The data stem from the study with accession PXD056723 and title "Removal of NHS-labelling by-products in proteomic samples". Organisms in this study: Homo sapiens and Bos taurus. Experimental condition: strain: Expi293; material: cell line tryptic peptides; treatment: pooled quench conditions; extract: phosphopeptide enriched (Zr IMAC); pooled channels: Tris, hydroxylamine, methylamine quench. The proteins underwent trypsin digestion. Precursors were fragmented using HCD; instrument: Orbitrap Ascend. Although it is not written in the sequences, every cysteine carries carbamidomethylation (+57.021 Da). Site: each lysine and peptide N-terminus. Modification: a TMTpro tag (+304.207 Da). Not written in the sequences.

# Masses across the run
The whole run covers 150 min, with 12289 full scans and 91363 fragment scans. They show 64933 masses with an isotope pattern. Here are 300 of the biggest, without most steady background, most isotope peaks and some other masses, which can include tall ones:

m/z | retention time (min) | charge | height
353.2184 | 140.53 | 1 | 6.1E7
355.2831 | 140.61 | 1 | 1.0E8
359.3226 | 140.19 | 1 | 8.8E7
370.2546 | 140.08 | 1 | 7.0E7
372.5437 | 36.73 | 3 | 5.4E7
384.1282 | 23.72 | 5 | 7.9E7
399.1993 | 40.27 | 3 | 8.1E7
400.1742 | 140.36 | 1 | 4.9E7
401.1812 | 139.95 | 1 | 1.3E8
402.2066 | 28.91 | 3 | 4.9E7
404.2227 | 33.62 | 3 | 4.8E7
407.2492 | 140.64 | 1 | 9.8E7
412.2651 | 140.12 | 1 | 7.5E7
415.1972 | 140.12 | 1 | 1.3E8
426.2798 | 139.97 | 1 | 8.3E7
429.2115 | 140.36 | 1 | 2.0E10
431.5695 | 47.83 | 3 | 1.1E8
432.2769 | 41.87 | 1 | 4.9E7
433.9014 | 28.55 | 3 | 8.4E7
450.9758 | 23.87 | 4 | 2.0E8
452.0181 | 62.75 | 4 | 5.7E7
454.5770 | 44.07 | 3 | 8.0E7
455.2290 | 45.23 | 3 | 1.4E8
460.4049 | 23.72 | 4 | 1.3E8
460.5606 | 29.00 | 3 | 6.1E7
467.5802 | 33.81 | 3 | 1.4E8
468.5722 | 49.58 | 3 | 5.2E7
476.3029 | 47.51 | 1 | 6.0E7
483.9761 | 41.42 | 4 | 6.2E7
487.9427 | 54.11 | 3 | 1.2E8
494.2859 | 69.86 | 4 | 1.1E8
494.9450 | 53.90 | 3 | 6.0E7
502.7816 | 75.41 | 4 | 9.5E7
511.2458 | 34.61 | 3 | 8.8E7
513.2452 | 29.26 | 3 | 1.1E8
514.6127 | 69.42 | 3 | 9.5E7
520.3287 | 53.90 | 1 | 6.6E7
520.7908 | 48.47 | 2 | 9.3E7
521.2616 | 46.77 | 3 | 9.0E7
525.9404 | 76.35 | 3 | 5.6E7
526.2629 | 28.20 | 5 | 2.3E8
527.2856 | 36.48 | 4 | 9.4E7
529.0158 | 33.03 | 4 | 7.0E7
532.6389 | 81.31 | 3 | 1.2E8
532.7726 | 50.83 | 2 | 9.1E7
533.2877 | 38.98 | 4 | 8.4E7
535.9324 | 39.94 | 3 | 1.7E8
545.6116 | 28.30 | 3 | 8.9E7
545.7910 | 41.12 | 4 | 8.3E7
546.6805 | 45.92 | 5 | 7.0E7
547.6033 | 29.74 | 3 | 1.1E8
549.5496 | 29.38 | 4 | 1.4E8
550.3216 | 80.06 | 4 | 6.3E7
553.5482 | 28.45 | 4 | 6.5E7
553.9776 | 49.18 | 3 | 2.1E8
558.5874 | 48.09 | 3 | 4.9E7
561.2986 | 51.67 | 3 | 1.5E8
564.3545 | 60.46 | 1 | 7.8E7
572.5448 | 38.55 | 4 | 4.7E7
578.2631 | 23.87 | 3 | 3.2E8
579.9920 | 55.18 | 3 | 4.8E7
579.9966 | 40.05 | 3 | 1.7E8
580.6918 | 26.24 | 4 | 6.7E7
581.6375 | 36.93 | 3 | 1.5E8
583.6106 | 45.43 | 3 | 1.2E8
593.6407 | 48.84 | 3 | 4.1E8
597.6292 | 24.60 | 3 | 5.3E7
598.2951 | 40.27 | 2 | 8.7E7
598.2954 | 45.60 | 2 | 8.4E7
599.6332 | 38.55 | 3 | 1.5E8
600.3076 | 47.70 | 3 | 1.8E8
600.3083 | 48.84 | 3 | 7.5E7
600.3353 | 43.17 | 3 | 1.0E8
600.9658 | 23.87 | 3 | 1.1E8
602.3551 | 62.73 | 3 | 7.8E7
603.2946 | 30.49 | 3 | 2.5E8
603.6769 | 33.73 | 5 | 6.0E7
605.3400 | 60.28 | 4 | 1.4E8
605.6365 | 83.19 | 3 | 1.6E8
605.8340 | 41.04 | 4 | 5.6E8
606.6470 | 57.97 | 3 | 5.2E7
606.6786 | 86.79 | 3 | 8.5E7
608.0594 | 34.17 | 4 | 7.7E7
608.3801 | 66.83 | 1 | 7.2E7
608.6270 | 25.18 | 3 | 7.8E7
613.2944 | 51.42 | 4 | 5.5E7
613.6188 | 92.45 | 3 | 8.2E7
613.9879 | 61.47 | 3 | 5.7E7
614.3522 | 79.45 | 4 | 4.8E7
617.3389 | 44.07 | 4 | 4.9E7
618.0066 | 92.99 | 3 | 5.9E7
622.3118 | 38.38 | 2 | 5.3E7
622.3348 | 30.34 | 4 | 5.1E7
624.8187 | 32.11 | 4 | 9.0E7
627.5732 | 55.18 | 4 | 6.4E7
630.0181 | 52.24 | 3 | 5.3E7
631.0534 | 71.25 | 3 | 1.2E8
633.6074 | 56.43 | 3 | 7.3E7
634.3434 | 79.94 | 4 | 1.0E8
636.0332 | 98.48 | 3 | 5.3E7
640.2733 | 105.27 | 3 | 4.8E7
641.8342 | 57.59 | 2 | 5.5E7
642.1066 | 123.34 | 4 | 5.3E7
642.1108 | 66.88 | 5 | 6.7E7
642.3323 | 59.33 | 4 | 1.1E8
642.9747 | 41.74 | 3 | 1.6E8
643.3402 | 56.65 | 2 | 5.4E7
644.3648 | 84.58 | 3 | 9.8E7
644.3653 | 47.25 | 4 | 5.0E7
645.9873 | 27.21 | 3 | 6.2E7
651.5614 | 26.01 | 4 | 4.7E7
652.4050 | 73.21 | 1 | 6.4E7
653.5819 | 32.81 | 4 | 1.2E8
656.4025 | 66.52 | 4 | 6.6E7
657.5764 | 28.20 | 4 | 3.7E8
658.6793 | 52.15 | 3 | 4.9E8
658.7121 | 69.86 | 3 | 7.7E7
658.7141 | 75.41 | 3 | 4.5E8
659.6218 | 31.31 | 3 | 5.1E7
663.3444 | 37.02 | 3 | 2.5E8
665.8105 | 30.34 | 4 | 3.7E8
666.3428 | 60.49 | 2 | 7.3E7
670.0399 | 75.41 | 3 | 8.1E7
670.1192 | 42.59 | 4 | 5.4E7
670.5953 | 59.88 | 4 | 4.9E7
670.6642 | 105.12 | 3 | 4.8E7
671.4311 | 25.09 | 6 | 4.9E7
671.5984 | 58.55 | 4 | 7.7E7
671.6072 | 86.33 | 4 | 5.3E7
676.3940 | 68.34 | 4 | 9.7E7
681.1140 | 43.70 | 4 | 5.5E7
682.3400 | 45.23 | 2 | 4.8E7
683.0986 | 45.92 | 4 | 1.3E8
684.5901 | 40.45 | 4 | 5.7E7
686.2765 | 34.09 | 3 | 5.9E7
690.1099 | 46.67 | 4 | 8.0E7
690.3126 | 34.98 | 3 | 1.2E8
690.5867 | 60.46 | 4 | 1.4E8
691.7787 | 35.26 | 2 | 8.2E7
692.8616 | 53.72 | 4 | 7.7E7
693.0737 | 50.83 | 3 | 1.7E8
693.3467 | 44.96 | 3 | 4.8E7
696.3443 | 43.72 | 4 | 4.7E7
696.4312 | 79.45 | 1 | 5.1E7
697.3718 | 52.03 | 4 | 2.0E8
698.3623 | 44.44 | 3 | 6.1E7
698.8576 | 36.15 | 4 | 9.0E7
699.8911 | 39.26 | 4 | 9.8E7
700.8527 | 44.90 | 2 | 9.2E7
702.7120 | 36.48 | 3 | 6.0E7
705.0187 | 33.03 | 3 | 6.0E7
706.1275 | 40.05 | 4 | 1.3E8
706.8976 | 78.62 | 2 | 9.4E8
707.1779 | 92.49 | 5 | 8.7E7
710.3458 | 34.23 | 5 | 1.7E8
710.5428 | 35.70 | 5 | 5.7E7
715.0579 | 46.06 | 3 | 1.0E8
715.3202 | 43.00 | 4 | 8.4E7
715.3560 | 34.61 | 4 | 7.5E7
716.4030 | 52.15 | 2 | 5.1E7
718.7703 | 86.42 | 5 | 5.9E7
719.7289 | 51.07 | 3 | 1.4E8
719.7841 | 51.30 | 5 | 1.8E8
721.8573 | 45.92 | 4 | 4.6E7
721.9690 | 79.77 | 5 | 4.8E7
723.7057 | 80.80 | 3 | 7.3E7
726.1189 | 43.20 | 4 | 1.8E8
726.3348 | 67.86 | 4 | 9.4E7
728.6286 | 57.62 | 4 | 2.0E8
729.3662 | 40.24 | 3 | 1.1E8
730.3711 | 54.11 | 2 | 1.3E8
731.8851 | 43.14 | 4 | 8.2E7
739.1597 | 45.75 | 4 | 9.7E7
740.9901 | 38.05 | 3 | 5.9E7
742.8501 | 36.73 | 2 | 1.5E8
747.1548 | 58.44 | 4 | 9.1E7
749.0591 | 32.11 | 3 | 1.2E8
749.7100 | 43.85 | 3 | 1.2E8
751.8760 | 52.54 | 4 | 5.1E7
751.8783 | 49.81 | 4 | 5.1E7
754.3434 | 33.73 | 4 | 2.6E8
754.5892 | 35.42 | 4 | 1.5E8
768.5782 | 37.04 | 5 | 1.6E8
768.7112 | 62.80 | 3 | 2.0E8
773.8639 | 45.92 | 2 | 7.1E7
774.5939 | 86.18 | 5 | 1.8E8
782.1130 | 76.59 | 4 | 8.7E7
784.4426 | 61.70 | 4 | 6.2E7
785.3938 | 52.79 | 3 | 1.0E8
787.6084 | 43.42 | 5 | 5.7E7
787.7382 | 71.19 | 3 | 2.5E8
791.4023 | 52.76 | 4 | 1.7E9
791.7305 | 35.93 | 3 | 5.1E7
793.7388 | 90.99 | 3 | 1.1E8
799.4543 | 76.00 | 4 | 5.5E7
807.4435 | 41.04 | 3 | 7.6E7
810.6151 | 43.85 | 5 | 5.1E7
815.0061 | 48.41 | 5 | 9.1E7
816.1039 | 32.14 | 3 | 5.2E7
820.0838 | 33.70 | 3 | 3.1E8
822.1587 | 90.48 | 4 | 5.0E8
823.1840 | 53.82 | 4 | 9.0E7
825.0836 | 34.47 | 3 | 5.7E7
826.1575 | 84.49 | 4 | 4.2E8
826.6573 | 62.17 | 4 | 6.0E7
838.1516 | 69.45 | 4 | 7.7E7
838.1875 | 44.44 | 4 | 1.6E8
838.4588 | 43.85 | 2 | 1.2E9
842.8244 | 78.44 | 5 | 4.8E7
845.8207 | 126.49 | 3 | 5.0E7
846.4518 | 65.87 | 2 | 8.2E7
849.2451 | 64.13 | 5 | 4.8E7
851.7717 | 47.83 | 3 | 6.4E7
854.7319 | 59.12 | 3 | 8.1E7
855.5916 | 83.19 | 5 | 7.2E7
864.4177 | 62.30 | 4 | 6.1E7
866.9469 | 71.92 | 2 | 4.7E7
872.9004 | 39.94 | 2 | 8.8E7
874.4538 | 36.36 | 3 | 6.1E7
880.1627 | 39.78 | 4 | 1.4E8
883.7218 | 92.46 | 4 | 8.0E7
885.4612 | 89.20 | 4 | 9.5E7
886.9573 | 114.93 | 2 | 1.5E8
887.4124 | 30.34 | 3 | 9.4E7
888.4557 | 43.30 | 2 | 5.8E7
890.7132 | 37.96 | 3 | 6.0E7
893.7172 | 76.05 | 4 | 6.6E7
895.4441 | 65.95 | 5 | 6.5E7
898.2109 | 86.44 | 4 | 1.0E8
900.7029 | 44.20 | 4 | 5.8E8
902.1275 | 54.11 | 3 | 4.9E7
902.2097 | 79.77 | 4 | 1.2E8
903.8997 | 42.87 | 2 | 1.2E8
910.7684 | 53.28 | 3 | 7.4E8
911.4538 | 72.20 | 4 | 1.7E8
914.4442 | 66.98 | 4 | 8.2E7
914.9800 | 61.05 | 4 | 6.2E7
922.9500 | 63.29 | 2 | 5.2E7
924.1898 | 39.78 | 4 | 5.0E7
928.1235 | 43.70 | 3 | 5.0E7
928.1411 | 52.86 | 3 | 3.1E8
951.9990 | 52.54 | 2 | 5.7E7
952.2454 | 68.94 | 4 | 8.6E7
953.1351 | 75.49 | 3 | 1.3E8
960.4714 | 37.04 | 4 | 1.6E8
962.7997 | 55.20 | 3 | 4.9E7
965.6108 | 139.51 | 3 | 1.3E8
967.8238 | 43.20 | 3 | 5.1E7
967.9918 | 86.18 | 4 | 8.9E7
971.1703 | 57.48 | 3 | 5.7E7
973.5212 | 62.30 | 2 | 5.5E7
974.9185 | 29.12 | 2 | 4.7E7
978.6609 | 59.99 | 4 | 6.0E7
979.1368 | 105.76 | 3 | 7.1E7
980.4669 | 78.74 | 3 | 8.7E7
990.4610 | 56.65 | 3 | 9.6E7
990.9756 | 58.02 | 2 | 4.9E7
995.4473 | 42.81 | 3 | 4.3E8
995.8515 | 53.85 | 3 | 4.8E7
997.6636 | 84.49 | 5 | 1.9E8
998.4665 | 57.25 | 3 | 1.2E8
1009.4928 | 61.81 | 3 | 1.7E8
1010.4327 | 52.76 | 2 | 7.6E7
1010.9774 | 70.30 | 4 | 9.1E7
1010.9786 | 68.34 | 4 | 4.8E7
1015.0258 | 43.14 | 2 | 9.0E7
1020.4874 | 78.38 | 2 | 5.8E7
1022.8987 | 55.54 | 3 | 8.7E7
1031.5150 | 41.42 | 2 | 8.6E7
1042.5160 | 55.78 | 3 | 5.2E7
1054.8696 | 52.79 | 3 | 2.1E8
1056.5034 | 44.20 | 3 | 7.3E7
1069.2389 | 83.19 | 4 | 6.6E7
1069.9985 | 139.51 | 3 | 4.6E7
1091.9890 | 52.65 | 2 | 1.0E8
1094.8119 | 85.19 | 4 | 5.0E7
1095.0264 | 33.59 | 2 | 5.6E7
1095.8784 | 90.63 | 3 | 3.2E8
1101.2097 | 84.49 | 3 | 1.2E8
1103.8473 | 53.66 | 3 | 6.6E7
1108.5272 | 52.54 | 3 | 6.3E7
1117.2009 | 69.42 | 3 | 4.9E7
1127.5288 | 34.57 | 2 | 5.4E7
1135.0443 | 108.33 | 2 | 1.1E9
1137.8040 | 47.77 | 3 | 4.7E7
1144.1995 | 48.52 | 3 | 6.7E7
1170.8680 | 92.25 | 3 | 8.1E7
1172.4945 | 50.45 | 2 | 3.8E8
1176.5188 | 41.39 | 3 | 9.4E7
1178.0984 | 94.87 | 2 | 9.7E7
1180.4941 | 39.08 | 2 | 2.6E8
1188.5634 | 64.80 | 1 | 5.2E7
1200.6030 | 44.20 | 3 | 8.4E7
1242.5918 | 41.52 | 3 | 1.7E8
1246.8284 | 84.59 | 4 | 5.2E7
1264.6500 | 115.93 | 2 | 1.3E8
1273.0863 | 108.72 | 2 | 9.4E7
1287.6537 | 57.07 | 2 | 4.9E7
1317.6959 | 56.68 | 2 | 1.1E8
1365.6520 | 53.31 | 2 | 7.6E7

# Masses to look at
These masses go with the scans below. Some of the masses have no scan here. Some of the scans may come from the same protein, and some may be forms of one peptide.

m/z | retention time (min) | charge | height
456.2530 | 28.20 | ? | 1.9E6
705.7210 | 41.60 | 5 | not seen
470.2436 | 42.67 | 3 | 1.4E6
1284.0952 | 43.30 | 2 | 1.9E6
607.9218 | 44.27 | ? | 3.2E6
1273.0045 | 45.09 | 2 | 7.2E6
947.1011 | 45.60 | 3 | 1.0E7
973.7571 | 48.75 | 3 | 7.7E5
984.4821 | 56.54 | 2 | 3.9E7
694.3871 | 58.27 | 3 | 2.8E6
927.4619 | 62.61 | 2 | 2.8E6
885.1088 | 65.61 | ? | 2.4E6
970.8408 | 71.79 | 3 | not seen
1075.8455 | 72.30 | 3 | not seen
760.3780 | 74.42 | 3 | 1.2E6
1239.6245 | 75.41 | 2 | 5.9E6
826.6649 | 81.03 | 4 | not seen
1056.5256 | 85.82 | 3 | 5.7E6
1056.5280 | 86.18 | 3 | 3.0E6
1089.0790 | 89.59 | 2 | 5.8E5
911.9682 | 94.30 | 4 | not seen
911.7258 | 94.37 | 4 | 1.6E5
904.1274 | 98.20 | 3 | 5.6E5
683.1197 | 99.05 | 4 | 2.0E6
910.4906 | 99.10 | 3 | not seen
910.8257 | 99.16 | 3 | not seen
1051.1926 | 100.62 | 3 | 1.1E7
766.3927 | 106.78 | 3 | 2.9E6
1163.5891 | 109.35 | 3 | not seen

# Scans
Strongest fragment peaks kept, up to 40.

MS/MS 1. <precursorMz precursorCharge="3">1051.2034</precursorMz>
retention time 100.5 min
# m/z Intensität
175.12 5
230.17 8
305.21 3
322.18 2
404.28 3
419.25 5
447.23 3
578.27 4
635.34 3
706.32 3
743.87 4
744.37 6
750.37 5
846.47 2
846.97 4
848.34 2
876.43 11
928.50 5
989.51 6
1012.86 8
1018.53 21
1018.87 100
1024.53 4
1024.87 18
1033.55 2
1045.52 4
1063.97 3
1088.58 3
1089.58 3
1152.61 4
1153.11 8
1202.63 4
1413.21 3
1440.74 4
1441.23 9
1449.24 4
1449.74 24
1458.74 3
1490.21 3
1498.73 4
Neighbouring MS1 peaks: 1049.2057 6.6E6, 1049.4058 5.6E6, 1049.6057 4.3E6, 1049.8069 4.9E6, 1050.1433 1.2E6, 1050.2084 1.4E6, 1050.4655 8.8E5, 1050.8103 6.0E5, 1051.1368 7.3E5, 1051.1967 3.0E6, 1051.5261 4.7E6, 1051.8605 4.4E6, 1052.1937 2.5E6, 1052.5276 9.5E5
Possible peptides:
1. NFS[Phospho]DNQLQEGKNVIGLQMGTNR: very likely
Labelled peaks:
175.12  y1
305.21  whole tag
419.25  b1
447.23  y4
578.27  y5
635.34  b3-H3PO4
706.32  y6
750.37  b4-H3PO4
846.47  y13^2
846.97  y13^2 M+1
848.34  b4
876.43  y8
989.51  y9
1018.53  precursor-H3PO4^3
1045.52  precursor-NH3^3
1088.58  y10
1089.58  b14-H3PO4^2
1152.61  y18^2
1153.11  y18^2 M+1
1202.63  y11

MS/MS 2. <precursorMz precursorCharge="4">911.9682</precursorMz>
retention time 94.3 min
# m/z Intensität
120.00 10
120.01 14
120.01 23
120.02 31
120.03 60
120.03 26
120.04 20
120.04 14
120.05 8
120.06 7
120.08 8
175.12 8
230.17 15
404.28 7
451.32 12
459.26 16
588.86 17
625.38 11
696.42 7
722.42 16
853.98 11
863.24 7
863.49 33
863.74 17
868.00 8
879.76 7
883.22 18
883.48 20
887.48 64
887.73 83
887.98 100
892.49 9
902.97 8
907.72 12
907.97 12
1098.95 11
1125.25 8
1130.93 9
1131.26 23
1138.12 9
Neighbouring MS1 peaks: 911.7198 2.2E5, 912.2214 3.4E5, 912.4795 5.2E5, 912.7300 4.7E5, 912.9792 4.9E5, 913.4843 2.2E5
Possible peptides:
1. RLNNDLVGSTENLLKEDS[Phospho]CTASSK isolated at M+1: long shot
2. RLNNDLVGS[Phospho]TENLLKEDSCTASSK isolated at M+1: long shot
3. RLNNDLVGSTENLLKEDSCT[Phospho]ASSK isolated at M+1: long shot
4. RLNNDLVGST[Phospho]ENLLKEDSCTASSK isolated at M+1: long shot
Labelled peaks under the best match:
451.32  y1
459.26  b5^2
625.38  y3
696.42  y4

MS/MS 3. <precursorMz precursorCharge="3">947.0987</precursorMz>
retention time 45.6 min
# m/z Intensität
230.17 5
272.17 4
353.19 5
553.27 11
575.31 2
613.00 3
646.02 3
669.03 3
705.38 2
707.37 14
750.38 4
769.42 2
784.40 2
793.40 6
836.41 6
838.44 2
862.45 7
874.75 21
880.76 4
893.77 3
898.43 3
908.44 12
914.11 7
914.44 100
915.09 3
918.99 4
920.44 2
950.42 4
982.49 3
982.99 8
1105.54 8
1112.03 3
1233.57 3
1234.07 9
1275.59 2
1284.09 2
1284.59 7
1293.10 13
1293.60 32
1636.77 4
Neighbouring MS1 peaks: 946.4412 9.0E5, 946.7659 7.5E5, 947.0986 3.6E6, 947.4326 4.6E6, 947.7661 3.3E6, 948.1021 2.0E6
Possible peptides:
1. ERDTSPDKGELVS[Phospho]DEEEDT: likely
2. ERDTSPDKGELVSDEEEDT[Phospho]: long shot
Labelled peaks under the best match:
353.19  b3^2
553.27  b7^2
705.38  b3
769.42  b8^2
862.45  b10^2
914.44  precursor-H3PO4^3
918.99  b11^2
1105.54  b7
1636.77  y12-H3PO4

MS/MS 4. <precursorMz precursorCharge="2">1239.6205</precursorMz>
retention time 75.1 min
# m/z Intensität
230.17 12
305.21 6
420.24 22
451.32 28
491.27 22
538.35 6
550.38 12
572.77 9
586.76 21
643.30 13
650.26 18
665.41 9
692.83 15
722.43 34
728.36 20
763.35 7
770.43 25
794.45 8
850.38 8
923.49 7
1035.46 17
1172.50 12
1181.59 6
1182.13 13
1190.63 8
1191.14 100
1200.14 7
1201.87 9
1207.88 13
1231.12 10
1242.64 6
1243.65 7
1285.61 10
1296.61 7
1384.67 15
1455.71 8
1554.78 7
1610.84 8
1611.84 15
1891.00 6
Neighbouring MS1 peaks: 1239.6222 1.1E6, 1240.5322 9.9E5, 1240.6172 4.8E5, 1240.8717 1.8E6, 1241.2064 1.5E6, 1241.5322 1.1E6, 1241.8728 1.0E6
Possible peptides:
1. DAPIS[Phospho]PASIASSSSTPSSK: very likely
Labelled peaks:
305.21  whole tag
420.24  b1
451.32  y1
491.27  b2
538.35  y2
722.43  y4
770.43  b5-H3PO4
1190.63  precursor-H3PO4^2
1242.64  y10
1243.65  y10 M+1
1610.84  y14
1611.84  y14 M+1

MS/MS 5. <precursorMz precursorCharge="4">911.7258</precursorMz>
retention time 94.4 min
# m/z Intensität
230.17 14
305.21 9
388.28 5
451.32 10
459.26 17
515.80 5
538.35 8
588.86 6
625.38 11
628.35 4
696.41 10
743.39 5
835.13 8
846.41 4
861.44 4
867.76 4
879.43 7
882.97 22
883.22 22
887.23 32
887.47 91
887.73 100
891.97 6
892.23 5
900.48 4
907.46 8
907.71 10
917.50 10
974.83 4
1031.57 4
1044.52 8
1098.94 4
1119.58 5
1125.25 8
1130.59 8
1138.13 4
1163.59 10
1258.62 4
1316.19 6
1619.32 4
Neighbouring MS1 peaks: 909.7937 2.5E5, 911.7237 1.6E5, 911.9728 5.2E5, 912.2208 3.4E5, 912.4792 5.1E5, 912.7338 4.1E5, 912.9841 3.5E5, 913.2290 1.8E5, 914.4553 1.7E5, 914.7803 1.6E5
Possible peptides:
1. RLNNDLVGS[Phospho]TENLLKEDSCTASSK: very likely
Labelled peaks:
305.21  whole tag
451.32  y1
459.26  b5^2
515.80  b6^2
538.35  y2
625.38  y3
628.35  b9-H3PO4^2
696.41  y4
743.39  b11-H3PO4^2
887.23  precursor-H3PO4^4
887.47  precursor-H3PO4^4 M+1
887.73  precursor-H3PO4^4 M+2
900.48  b5-NH3
907.46  precursor-NH3^4
907.71  precursor-NH3^4 M+1
917.50  b5
1044.52  y7

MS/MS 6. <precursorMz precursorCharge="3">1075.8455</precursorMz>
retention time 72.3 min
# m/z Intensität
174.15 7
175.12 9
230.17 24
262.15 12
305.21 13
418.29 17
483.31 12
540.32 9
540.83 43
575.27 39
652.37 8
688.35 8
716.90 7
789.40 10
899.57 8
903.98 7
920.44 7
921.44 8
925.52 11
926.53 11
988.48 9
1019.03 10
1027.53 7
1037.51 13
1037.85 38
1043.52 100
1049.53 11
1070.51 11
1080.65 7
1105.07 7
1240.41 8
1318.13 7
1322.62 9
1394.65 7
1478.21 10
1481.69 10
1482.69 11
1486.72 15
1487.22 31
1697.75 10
Possible peptides:
1. IKDDGPS[Phospho]QSESATETAMTLPSESR: likely
2. IKDDGPSQSES[Phospho]ATETAMTLPSESR: long shot
3. IKDDGPSQS[Phospho]ESATETAMTLPSESR: long shot
Labelled peaks under the best match:
175.12  y1
262.15  y2
305.21  whole tag
418.29  b1
483.31  b3^2
540.83  b4^2
575.27  y5
652.37  b7-H3PO4^2
688.35  y6
789.40  y7
920.44  y8
921.44  y8 M+1
1080.65  b4
1322.62  y12
1482.69  b22^2

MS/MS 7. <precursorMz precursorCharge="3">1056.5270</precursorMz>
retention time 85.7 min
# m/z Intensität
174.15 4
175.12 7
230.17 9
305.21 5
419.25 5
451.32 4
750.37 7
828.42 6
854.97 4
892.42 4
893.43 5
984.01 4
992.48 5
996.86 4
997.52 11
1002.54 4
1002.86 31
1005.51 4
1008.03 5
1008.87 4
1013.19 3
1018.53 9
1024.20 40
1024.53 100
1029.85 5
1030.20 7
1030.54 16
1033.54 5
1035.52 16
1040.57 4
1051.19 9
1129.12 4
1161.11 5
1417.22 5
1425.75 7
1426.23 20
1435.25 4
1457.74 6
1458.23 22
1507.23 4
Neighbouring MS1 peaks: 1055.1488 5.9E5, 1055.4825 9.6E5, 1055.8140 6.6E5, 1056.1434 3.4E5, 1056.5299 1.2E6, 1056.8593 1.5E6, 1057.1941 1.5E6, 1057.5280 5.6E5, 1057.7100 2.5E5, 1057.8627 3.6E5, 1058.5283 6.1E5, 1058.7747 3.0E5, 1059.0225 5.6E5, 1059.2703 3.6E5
Possible peptides:
1. NFS[Phospho]DNQLQEGKNVIGLQM[Oxidation]GTNR: very likely
Labelled peaks:
175.12  y1
305.21  whole tag
419.25  b1
750.37  b4-H3PO4
892.42  y8
992.48  b6-H3PO4
1005.51  y9

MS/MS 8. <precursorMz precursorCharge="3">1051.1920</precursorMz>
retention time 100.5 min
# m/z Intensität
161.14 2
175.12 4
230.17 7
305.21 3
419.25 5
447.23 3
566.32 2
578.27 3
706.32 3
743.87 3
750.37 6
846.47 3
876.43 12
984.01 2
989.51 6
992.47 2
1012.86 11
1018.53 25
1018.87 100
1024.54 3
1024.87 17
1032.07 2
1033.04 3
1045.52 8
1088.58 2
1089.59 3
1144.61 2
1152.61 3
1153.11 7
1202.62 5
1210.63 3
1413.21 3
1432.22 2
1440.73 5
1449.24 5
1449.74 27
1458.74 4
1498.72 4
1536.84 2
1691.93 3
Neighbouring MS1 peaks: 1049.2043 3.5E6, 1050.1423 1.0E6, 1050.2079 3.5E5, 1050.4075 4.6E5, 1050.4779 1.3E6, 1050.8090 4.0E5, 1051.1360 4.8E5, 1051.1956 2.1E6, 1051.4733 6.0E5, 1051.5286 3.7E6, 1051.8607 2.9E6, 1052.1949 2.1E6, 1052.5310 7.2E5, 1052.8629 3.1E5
The same precursor as scan 1 and at about the same time. Shared peaks include that scan's y5, y6, y8, y9, y10, y11, y13^2 and y18^2.
Possible peptides:
1. NFS[Phospho]DNQLQEGKNVIGLQMGTNR: near certain
Labelled peaks:
175.12  y1
305.21  whole tag
419.25  b1
447.23  y4
566.32  b2
578.27  y5
706.32  y6
750.37  b4-H3PO4
846.47  y13^2
876.43  y8
989.51  y9
992.47  b6-H3PO4
1018.53  precursor-H3PO4^3
1033.04  b13-H3PO4^2
1045.52  precursor-NH3^3
1088.58  y10
1089.59  b14-H3PO4^2
1152.61  y18^2
1153.11  y18^2 M+1
1202.62  y11
1691.93  y13

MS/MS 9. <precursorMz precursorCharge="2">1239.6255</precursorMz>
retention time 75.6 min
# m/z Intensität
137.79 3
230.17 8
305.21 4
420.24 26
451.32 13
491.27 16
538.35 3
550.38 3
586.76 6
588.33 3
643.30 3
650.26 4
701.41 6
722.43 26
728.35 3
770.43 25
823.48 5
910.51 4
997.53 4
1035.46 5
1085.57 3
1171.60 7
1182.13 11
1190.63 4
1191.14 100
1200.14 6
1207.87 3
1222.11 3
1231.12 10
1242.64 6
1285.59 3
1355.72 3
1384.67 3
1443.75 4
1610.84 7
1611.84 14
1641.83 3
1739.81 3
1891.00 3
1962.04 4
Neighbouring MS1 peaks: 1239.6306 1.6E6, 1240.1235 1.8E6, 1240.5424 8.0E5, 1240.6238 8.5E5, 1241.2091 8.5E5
The same precursor as scan 4 and at about the same time. The peaks in common include scan 4's b1, b2, y1, y2, y4, y10 and y14.
Possible peptides:
1. DAPIS[Phospho]PASIASSSSTPSSK: near certain
Labelled peaks:
305.21  whole tag
420.24  b1
451.32  y1
491.27  b2
538.35  y2
588.33  b3
701.41  b4
722.43  y4
770.43  b5-H3PO4
823.48  y5
910.51  y6
997.53  y7
1171.60  y9
1190.63  precursor-H3PO4^2
1231.12  precursor-NH3^2
1242.64  y10
1355.72  y11
1610.84  y14

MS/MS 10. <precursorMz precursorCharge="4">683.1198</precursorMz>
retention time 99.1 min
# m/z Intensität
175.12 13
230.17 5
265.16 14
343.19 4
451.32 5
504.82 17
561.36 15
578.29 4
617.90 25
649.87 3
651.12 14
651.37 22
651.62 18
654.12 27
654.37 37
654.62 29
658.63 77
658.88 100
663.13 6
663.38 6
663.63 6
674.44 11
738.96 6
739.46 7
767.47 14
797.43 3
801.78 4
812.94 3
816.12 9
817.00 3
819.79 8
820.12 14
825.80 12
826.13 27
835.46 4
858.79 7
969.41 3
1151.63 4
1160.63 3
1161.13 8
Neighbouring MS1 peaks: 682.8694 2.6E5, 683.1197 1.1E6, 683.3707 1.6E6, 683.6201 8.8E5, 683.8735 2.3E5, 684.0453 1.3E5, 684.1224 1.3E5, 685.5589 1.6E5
Possible peptides:
1. KGVDLLLEGVQGESS[Phospho]PTRR: likely
2. KGVDLLLEGVQGES[Phospho]SPTRR: long shot
Labelled peaks under the best match:
175.12  y1
265.16  y4^2
343.19  y6-H3PO4^2
504.82  b4^2
561.36  b5^2
578.29  y11-H3PO4^2
617.90  b6^2
658.63  precursor-H3PO4^4
658.88  precursor-H3PO4^4 M+1
674.44  b7^2
738.96  b8^2
739.46  b8^2 M+1
767.47  b9^2
817.00  b10^2
969.41  y8

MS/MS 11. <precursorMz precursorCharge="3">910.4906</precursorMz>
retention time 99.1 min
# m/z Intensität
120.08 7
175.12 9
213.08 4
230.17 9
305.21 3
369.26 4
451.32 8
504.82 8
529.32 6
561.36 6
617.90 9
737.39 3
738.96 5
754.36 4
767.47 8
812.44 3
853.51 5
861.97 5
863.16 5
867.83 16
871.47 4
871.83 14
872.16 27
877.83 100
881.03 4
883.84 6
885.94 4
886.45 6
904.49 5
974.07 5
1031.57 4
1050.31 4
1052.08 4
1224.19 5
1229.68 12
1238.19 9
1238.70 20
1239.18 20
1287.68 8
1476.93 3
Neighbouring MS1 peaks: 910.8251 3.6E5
Possible peptides:
1. KGVDLLLEGVQGESS[Phospho]PTRR: very likely
2. KGVDLLLEGVQGES[Phospho]SPTRR: long shot
Labelled peaks under the best match:
175.12  y1
305.21  whole tag
369.26  b1^2
504.82  b4^2
529.32  y4
561.36  b5^2
617.90  b6^2
738.96  b8^2
767.47  b9^2
812.44  y15-H3PO4^2
877.83  precursor-H3PO4^3
881.03  b11^2
904.49  precursor-H2O^3
974.07  b13^2
1052.08  b15-H3PO4^2

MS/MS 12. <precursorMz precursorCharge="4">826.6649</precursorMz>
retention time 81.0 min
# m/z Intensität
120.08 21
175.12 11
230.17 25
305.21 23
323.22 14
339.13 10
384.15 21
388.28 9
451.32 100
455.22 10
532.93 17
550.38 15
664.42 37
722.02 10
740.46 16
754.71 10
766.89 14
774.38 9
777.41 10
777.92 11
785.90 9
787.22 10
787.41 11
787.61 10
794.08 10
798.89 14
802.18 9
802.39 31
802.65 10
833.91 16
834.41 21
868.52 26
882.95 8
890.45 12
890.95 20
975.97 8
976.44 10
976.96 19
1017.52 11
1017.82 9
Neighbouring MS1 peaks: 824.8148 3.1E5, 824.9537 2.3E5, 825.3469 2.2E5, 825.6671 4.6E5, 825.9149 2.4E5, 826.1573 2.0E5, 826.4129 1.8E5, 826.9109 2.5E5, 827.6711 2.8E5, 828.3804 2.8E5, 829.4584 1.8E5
Possible peptides: unknown

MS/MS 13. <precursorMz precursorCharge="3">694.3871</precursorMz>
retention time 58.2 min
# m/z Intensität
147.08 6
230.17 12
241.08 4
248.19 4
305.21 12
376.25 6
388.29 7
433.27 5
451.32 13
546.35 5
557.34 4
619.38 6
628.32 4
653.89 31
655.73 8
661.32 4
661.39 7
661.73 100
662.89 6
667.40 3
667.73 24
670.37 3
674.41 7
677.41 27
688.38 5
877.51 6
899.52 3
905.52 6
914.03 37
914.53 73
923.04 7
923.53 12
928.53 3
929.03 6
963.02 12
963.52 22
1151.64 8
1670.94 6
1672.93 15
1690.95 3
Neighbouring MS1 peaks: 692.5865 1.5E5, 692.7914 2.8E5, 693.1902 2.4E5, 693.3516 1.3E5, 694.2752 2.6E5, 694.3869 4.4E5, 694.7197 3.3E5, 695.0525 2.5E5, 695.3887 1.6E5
Possible peptides:
1. AGLQMKS[Phospho]PEK: near certain
Labelled peaks:
305.21  whole tag
376.25  b1
433.27  b2
451.32  y1
546.35  b3
619.38  b6^2
653.89  b7-H3PO4^2
661.73  precursor-H3PO4^3
674.41  b4
677.41  y3
688.38  precursor-H2O^3

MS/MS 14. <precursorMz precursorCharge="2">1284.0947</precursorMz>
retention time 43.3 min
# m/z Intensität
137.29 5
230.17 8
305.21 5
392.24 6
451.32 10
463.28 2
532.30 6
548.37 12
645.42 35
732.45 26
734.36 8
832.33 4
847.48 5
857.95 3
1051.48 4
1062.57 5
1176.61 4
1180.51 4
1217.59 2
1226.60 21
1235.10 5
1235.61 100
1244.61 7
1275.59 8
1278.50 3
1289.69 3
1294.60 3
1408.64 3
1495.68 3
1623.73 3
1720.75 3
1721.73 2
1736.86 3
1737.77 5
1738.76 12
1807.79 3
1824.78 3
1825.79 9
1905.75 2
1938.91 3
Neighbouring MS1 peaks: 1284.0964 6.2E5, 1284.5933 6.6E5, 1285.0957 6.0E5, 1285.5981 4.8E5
Possible peptides:
1. SAS[Phospho]SDTSEELNSQDSPPK: very likely
2. SASS[Phospho]DTSEELNSQDSPPK: long shot
Labelled peaks under the best match:
305.21  whole tag
392.24  b1
451.32  y1
463.28  b2
532.30  b3-H3PO4
548.37  y2
645.42  y3
732.45  y4
734.36  b5-H3PO4
832.33  b5
847.48  y5
1051.48  b8-H3PO4
1062.57  y7
1176.61  y8
1180.51  b9-H3PO4
1235.10  precursor-H3PO4^2
1278.50  b9
1289.69  y9
1737.77  b14-H3PO4
1824.78  b15-H3PO4
1905.75  b15-NH3

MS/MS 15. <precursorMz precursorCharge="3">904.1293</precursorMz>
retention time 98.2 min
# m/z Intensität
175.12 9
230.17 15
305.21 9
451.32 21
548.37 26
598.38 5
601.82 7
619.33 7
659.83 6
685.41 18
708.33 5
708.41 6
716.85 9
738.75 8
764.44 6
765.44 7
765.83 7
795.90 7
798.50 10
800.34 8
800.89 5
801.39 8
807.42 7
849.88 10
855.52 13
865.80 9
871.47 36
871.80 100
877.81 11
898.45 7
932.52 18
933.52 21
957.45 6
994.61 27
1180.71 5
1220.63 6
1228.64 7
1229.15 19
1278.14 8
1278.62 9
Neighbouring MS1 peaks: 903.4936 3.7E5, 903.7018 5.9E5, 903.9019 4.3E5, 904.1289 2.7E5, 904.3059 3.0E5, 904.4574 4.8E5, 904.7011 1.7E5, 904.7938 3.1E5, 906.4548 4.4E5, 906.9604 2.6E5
Possible peptides:
1. AQDT[Phospho]ISRGSDDSVPVISFK: likely
2. AQDTIS[Phospho]RGSDDSVPVISFK: long shot
3. AQDTISRGS[Phospho]DDSVPVISFK: long shot
Labelled peaks under the best match:
305.21  whole tag
451.32  y1
598.38  y2
601.82  b9-H3PO4^2
619.33  b3
685.41  y3
708.33  b10^2
716.85  b11-H3PO4^2
765.83  b11^2
798.50  y4
800.34  b4
849.88  b13-H2O^2
871.47  precursor-H3PO4^3
871.80  precursor-H3PO4^3 M+1
898.45  precursor-NH3^3
994.61  y6
1180.71  y8

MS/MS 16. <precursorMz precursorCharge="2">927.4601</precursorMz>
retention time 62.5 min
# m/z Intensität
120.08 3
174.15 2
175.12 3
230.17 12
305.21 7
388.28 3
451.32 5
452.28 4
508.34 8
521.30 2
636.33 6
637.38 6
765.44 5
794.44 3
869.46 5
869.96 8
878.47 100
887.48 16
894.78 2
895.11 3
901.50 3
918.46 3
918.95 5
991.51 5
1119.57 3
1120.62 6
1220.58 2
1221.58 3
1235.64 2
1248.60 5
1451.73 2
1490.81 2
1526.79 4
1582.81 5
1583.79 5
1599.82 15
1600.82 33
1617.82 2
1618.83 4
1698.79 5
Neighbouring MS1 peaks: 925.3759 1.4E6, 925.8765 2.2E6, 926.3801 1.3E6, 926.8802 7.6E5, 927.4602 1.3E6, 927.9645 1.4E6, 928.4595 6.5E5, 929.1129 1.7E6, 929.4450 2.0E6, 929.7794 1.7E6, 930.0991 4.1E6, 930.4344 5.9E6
Possible peptides:
1. FS[Phospho]DNQLQEGK: near certain
Labelled peaks:
120.08  imm. F
305.21  whole tag
451.32  y1
452.28  b1
508.34  y2
521.30  b2-H3PO4
636.33  b3-H3PO4
637.38  y3
765.44  y4
878.47  precursor-H3PO4^2
918.46  precursor-H2O^2
918.95  precursor-NH3^2
991.51  b6-H3PO4
1119.57  b7-H3PO4
1120.62  y7
1235.64  y8
1248.60  b8-H3PO4

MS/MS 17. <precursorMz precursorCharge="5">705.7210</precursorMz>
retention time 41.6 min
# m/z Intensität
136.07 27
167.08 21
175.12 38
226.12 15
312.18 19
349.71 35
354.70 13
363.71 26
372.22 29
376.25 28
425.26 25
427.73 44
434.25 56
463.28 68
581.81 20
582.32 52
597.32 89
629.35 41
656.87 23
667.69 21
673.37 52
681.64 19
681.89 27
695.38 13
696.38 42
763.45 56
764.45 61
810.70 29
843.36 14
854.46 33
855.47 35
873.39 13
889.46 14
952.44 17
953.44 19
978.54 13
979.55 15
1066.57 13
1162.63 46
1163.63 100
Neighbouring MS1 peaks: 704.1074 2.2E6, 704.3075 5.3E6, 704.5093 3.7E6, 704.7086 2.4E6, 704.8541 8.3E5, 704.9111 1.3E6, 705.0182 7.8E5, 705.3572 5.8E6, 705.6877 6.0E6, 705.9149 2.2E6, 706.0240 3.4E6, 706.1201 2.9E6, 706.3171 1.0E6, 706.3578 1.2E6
Possible peptides:
1. EYVNS[Phospho]TSEESHDEDEIRPVQQQDLHR: toss-up
2. EYVNSTS[Phospho]EESHDEDEIRPVQQQDLHR: long shot
3. EYVNST[Phospho]SEESHDEDEIRPVQQQDLHR: long shot
4. EYVNSTSEES[Phospho]HDEDEIRPVQQQDLHR: long shot
Labelled peaks under the best match:
136.07  imm. Y
175.12  y1
312.18  y2
425.26  y3
434.25  b1
597.32  b2
695.38  y11^2
696.38  b3

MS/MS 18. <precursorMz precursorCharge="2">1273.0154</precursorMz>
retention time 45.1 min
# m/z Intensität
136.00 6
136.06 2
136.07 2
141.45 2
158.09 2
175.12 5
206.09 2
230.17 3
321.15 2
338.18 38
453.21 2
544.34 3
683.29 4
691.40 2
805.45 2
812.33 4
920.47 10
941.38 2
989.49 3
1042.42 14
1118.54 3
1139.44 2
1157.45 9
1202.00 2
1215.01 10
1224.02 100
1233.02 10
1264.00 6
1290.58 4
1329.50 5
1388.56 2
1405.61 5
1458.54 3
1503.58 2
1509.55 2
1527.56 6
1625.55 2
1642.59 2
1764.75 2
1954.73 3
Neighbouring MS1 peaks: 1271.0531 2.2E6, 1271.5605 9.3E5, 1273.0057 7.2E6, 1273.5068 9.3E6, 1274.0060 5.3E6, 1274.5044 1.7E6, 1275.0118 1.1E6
Possible peptides: no confident match

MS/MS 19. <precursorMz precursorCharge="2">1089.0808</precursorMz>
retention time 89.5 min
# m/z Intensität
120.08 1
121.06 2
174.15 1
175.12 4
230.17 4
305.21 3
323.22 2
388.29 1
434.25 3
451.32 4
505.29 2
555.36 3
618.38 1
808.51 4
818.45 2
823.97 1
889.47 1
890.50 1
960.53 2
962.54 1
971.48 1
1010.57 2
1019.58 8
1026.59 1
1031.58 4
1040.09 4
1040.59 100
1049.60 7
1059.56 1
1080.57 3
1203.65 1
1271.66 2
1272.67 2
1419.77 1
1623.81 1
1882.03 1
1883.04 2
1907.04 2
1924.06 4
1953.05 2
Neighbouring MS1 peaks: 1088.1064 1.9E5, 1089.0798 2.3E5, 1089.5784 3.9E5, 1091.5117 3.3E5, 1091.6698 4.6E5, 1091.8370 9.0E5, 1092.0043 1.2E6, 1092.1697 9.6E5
Possible peptides:
1. EALAEAALES[Phospho]PRPALVR: near certain
Labelled peaks:
175.12  y1
305.21  whole tag
434.25  b1
505.29  b2
555.36  y5
618.38  b3
808.51  y7
818.45  b5
960.53  b7
1040.09  precursor-H3PO4^2
1080.57  precursor-NH3^2
1271.66  b10-H3PO4
1272.67  b10-H3PO4 M+1

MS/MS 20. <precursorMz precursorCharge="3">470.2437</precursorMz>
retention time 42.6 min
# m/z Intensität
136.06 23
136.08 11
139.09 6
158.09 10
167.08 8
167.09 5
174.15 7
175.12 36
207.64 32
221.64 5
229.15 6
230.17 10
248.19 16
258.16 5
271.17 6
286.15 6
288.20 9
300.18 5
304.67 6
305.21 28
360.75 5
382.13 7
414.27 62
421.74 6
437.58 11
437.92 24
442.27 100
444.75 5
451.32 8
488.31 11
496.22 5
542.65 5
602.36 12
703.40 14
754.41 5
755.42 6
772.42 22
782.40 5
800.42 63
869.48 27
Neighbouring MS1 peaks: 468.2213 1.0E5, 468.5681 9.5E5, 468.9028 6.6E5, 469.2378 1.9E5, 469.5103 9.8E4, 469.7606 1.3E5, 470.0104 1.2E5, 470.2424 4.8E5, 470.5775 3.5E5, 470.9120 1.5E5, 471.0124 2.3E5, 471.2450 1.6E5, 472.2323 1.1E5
Possible peptides:
1. HPS[Phospho]TNSLLR: near certain
Labelled peaks:
158.09  y1-NH3
175.12  y1
221.64  b1^2
271.17  y2-NH3
288.20  y2
304.67  b3-H3PO4^2
305.21  whole tag
414.27  a1
437.58  precursor-H3PO4^3
442.27  b1
488.31  y4
602.36  y5
703.40  y6
772.42  y7-H3PO4
869.48  y8-H3PO4

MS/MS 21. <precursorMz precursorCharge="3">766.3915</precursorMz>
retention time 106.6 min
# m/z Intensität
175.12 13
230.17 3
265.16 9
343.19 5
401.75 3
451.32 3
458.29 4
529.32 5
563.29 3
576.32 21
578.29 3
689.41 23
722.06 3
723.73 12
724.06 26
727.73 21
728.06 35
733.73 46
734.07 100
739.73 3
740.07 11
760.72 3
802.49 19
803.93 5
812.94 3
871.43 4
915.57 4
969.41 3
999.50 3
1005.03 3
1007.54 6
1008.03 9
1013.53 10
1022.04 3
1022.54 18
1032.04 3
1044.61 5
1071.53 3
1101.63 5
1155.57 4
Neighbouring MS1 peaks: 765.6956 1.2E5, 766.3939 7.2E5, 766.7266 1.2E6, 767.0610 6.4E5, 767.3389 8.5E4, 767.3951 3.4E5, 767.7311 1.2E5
Possible peptides:
1. GVDLLLEGVQGESS[Phospho]PTRR: very likely
2. GVDLLLEGVQGES[Phospho]SPTRR: long shot
Labelled peaks under the best match:
175.12  y1
265.16  y4^2
343.19  y6-H3PO4^2
529.32  y4
576.32  b3
578.29  y11-H3PO4^2
689.41  b4
733.73  precursor-H3PO4^3
734.07  precursor-H3PO4^3 M+1
760.72  precursor-NH3^3
802.49  b5
871.43  y8-H3PO4
915.57  b6
969.41  y8
999.50  y9-H3PO4
1044.61  b7
1101.63  b8
1155.57  y11-H3PO4

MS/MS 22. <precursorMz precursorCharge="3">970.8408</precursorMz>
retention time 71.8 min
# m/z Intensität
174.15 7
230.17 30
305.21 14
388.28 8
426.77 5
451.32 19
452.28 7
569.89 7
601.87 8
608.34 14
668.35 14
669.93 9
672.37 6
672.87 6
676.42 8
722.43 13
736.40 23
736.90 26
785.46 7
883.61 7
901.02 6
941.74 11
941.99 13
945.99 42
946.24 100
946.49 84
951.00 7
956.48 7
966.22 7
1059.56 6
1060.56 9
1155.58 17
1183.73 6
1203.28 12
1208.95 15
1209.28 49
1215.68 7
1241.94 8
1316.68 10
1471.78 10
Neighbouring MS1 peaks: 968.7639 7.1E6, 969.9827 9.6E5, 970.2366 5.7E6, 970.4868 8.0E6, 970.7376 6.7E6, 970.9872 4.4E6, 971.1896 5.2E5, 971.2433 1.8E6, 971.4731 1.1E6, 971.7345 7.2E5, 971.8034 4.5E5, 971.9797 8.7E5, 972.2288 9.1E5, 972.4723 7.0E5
Possible peptides:
1. KDAPIS[Phospho]PASIASSSSTPSSK: likely
Labelled peaks:
305.21  whole tag
426.77  b2^2
451.32  y1
601.87  b6-H3PO4^2
722.43  y4
945.99  y16^2
946.49  y16^2 M+1

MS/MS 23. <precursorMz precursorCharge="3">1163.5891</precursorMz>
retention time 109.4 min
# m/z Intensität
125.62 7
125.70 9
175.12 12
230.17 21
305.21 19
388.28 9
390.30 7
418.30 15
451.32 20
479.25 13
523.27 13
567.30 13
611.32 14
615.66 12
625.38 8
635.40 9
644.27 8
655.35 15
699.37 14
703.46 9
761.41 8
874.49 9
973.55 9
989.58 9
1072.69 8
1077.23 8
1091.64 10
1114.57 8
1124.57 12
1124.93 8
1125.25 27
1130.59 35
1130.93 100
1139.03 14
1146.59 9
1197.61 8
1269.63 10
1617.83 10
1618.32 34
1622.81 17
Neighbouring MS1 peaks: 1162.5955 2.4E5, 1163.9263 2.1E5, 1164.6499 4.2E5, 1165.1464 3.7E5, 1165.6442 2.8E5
Possible peptides:
1. LNNDLVGSTENLLKEDS[Phospho]CTASSK isolated at M+1: long shot
2. LNNDLVGS[Phospho]TENLLKEDSCTASSK isolated at M+1: long shot
3. LNNDLVGS[Phospho]TEN[Deamidated]LLKEDSCTASSK: long shot
4. LNNDLVGSTENLLKEDSCT[Phospho]ASSK isolated at M+1: long shot
Labelled peaks under the best match:
305.21  whole tag
390.30  a1
418.30  b1
451.32  y1
479.25  y6^2
625.38  y3
761.41  b4
874.49  b5
973.55  b6
1130.59  precursor-H3PO4^3

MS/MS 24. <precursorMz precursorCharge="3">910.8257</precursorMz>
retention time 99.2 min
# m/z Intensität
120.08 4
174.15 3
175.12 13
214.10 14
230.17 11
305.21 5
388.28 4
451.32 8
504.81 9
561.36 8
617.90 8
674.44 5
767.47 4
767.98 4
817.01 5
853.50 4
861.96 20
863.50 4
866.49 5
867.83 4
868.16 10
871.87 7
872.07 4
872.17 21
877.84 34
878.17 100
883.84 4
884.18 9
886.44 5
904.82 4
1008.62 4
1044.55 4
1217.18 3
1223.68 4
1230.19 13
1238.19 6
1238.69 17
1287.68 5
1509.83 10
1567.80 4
Possible peptides:
1. KGVDLLLEGVQGESS[Phospho]PTRR isolated at M+1: toss-up
2. KGVDLLLEGVQGES[Phospho]SPTRR isolated at M+1: long shot
3. KGVDLLLEGVQGESSPT[Phospho]RR isolated at M+1: long shot
Labelled peaks under the best match:
175.12  y1
305.21  whole tag
504.81  b4^2
561.36  b5^2
617.90  b6^2
674.44  b7^2
767.47  b9^2
767.98  b9^2 M+1
817.01  b10^2
877.84  precursor-H3PO4^3
878.17  precursor-H3PO4^3 M+1
904.82  precursor-NH3^3
1008.62  b4

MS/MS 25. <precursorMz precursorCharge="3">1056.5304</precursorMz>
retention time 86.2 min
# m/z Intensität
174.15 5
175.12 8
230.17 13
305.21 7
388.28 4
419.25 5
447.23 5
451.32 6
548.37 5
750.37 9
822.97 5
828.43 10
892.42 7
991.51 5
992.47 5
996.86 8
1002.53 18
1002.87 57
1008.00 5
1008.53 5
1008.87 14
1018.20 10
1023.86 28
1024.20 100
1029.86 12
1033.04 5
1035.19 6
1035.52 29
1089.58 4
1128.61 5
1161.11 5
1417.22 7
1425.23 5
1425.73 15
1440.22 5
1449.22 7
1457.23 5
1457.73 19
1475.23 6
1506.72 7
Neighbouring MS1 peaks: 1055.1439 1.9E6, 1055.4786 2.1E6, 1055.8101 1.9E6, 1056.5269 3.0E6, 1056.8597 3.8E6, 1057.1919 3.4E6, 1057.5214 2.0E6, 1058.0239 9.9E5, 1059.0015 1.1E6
The same precursor as scan 7 and at about the same time. Shared peaks include scan 7's b1, y1 and y8.
Possible peptides:
1. NFS[Phospho]DNQLQEGKNVIGLQM[Oxidation]GTNR: very likely
Labelled peaks:
175.12  y1
305.21  whole tag
419.25  b1
447.23  y4
750.37  b4-H3PO4
828.43  y8-CH4SO
892.42  y8
992.47  b6-H3PO4
1023.86  precursor-H3PO4^3
1033.04  b13-H3PO4^2
1035.19  precursor-CH4SO^3
1089.58  b14-H3PO4^2

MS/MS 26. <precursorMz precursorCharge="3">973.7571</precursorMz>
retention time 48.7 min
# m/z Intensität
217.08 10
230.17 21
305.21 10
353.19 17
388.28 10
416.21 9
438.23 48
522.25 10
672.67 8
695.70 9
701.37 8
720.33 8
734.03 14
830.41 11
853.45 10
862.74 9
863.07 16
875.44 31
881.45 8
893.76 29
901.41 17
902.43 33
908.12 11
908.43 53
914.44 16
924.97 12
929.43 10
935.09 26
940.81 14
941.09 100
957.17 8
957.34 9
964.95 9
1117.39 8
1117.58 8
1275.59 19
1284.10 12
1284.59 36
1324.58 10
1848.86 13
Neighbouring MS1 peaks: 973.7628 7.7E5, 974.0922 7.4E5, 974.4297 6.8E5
Possible peptides:
1. ERDTS[Phospho]PDKGELVS[Phospho]DEEEDT: toss-up
Labelled peaks:
217.08  y2-H2O
305.21  whole tag
353.19  b3^2
438.23  b5-H3PO4^2
853.45  b10-H3PO4^2
875.44  b5-H3PO4
902.43  b10^2
941.09  precursor-H3PO4^3
1848.86  y14-H3PO4

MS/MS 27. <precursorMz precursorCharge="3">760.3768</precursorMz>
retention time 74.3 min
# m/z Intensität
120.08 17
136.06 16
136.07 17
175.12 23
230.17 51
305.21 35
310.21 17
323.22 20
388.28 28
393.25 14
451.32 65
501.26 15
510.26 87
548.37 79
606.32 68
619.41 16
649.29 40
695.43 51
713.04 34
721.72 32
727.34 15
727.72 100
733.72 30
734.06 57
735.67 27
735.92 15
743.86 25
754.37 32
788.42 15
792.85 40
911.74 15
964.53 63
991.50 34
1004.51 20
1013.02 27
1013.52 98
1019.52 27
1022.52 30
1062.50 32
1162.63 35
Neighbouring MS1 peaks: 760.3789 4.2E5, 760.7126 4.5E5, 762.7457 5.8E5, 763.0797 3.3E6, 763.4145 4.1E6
Possible peptides:
1. WDSRTS[Phospho]PTPGDFPK: likely
2. WDS[Phospho]RTSPTPGDFPK: long shot
Labelled peaks under the best match:
120.08  imm. F
305.21  whole tag
451.32  y1
510.26  b6-H3PO4^2
548.37  y2
606.32  b2
649.29  b8-H2O^2
695.43  y3
727.72  precursor-H3PO4^3
743.86  b11-H3PO4^2
754.37  precursor-H2O^3
788.42  y12-H3PO4^2
792.85  b11^2
964.53  y6
1019.52  b6-H3PO4
1162.63  y8

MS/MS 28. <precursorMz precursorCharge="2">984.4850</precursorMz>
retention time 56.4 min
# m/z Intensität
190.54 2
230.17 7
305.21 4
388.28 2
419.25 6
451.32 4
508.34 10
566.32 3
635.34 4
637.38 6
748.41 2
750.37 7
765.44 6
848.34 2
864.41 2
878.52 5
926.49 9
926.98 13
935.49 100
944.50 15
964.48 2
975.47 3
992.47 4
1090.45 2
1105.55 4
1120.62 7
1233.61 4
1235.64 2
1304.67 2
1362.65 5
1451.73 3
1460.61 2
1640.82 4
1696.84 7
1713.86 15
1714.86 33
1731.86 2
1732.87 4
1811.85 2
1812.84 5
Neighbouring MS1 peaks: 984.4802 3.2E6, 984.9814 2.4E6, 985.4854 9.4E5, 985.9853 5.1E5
Against scan 16, this peptide measures about 114.05 Da heavier. Recurring here: scan 16's y1, y2, y3, y4, y7 and y8. Moved by the same mass: that scan's b1 to 566.32 (b2 here).
Possible peptides:
1. NFS[Phospho]DNQLQEGK: near certain
Labelled peaks:
305.21  whole tag
419.25  b1
451.32  y1
508.34  y2
566.32  b2
635.34  b3-H3PO4
637.38  y3
748.41  y4-NH3
750.37  b4-H3PO4
765.44  y4
848.34  b4
864.41  b5-H3PO4
878.52  y5
935.49  precursor-H3PO4^2
975.47  precursor-H2O^2
992.47  b6-H3PO4
1090.45  b6
1105.55  b7-H3PO4
1120.62  y7
1233.61  b8-H3PO4
1235.64  y8
1304.67  y9-H3PO4
1362.65  b9-H3PO4
1451.73  y10-H3PO4
1460.61  b9

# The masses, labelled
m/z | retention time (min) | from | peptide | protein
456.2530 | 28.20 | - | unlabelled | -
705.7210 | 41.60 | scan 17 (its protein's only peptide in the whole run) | EYVNS[Phospho]TSEESHDEDEIRPVQQQDLHR (site uncertain) | ATAD1 (rests on one peptide)
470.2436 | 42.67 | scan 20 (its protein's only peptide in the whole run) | HPS[Phospho]TNSLLR | NDUFAF4 (rests on one peptide)
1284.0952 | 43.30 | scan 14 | SAS[Phospho]SDTSEELNSQDSPPK (site uncertain) | NHERF1
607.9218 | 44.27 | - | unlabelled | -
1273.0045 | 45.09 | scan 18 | unlabelled | -
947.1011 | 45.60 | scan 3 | ERDTSPDKGELVS[Phospho]DEEEDT (site uncertain) | TBC1D2B
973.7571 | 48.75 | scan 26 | ERDTS[Phospho]PDKGELVS[Phospho]DEEEDT (uncertain) | TBC1D2B, if the peptide is right
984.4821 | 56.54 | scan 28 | NFS[Phospho]DNQLQEGK | TAGLN2
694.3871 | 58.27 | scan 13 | AGLQMKS[Phospho]PEK | PYGO2
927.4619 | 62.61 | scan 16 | FS[Phospho]DNQLQEGK | TAGLN2
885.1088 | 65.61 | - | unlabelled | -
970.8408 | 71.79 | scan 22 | KDAPIS[Phospho]PASIASSSSTPSSK (uncertain) | TLE4, if the peptide is right
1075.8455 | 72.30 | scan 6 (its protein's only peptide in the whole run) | IKDDGPS[Phospho]QSESATETAMTLPSESR (site uncertain) | LRRC40 (rests on one peptide)
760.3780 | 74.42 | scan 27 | WDSRTS[Phospho]PTPGDFPK (site uncertain) | TBC1D2B
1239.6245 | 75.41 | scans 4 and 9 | DAPIS[Phospho]PASIASSSSTPSSK | TLE4
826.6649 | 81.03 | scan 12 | unlabelled | -
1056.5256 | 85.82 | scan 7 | NFS[Phospho]DNQLQEGKNVIGLQM[Oxidation]GTNR | TAGLN2
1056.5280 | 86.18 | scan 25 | NFS[Phospho]DNQLQEGKNVIGLQM[Oxidation]GTNR | TAGLN2
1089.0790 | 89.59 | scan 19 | EALAEAALES[Phospho]PRPALVR | NHERF1
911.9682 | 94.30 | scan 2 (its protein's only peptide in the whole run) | RLNNDLVGSTENLLKEDS[Phospho]CTASSK isolated at M+1 (only a guess) | MACO1, if the peptide is right (rests on one peptide)
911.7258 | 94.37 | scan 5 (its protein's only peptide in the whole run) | RLNNDLVGS[Phospho]TENLLKEDSCTASSK | MACO1 (rests on one peptide)
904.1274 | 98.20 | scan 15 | AQDT[Phospho]ISRGSDDSVPVISFK (site uncertain) | RPS6KC1
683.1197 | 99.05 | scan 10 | KGVDLLLEGVQGESS[Phospho]PTRR (site uncertain) | RPS6KC1
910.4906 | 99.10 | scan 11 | KGVDLLLEGVQGESS[Phospho]PTRR (site uncertain) | RPS6KC1
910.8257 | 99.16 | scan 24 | KGVDLLLEGVQGESS[Phospho]PTRR isolated at M+1 (site uncertain) | RPS6KC1
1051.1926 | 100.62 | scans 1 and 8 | NFS[Phospho]DNQLQEGKNVIGLQMGTNR | TAGLN2
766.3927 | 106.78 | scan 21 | GVDLLLEGVQGESS[Phospho]PTRR (site uncertain) | RPS6KC1
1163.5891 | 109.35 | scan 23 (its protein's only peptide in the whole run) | LNNDLVGSTENLLKEDS[Phospho]CTASSK isolated at M+1 (only a guess) | MACO1, if the peptide is right (rests on one peptide)

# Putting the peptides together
- Scans 1, 7, 8, 16, 25 and 28: 3 peptides of Transgelin-2 (TAGLN2, P37802). These scans cover residues 161-182 of its 199 residues.
- Scans 3 and 27: 2 peptides of TBC1 domain family member 2B (TBC1D2B, Q9UPU7). These scans cover residues 150-163 and 945-963 of its 963 residues. Scan 26 may belong here too.
- Scans 10, 11, 15, 21 and 24: 3 peptides of Ribosomal protein S6 kinase delta-1 (RPS6KC1, Q96S38). These scans cover residues 268-286 and 656-674 of its 1066 residues.
- Scans 14 and 19: 2 peptides of Na(+)/H(+) exchange regulatory cofactor NHE-RF1 (NHERF1, O14745). These scans cover residues 271-305 of its 358 residues.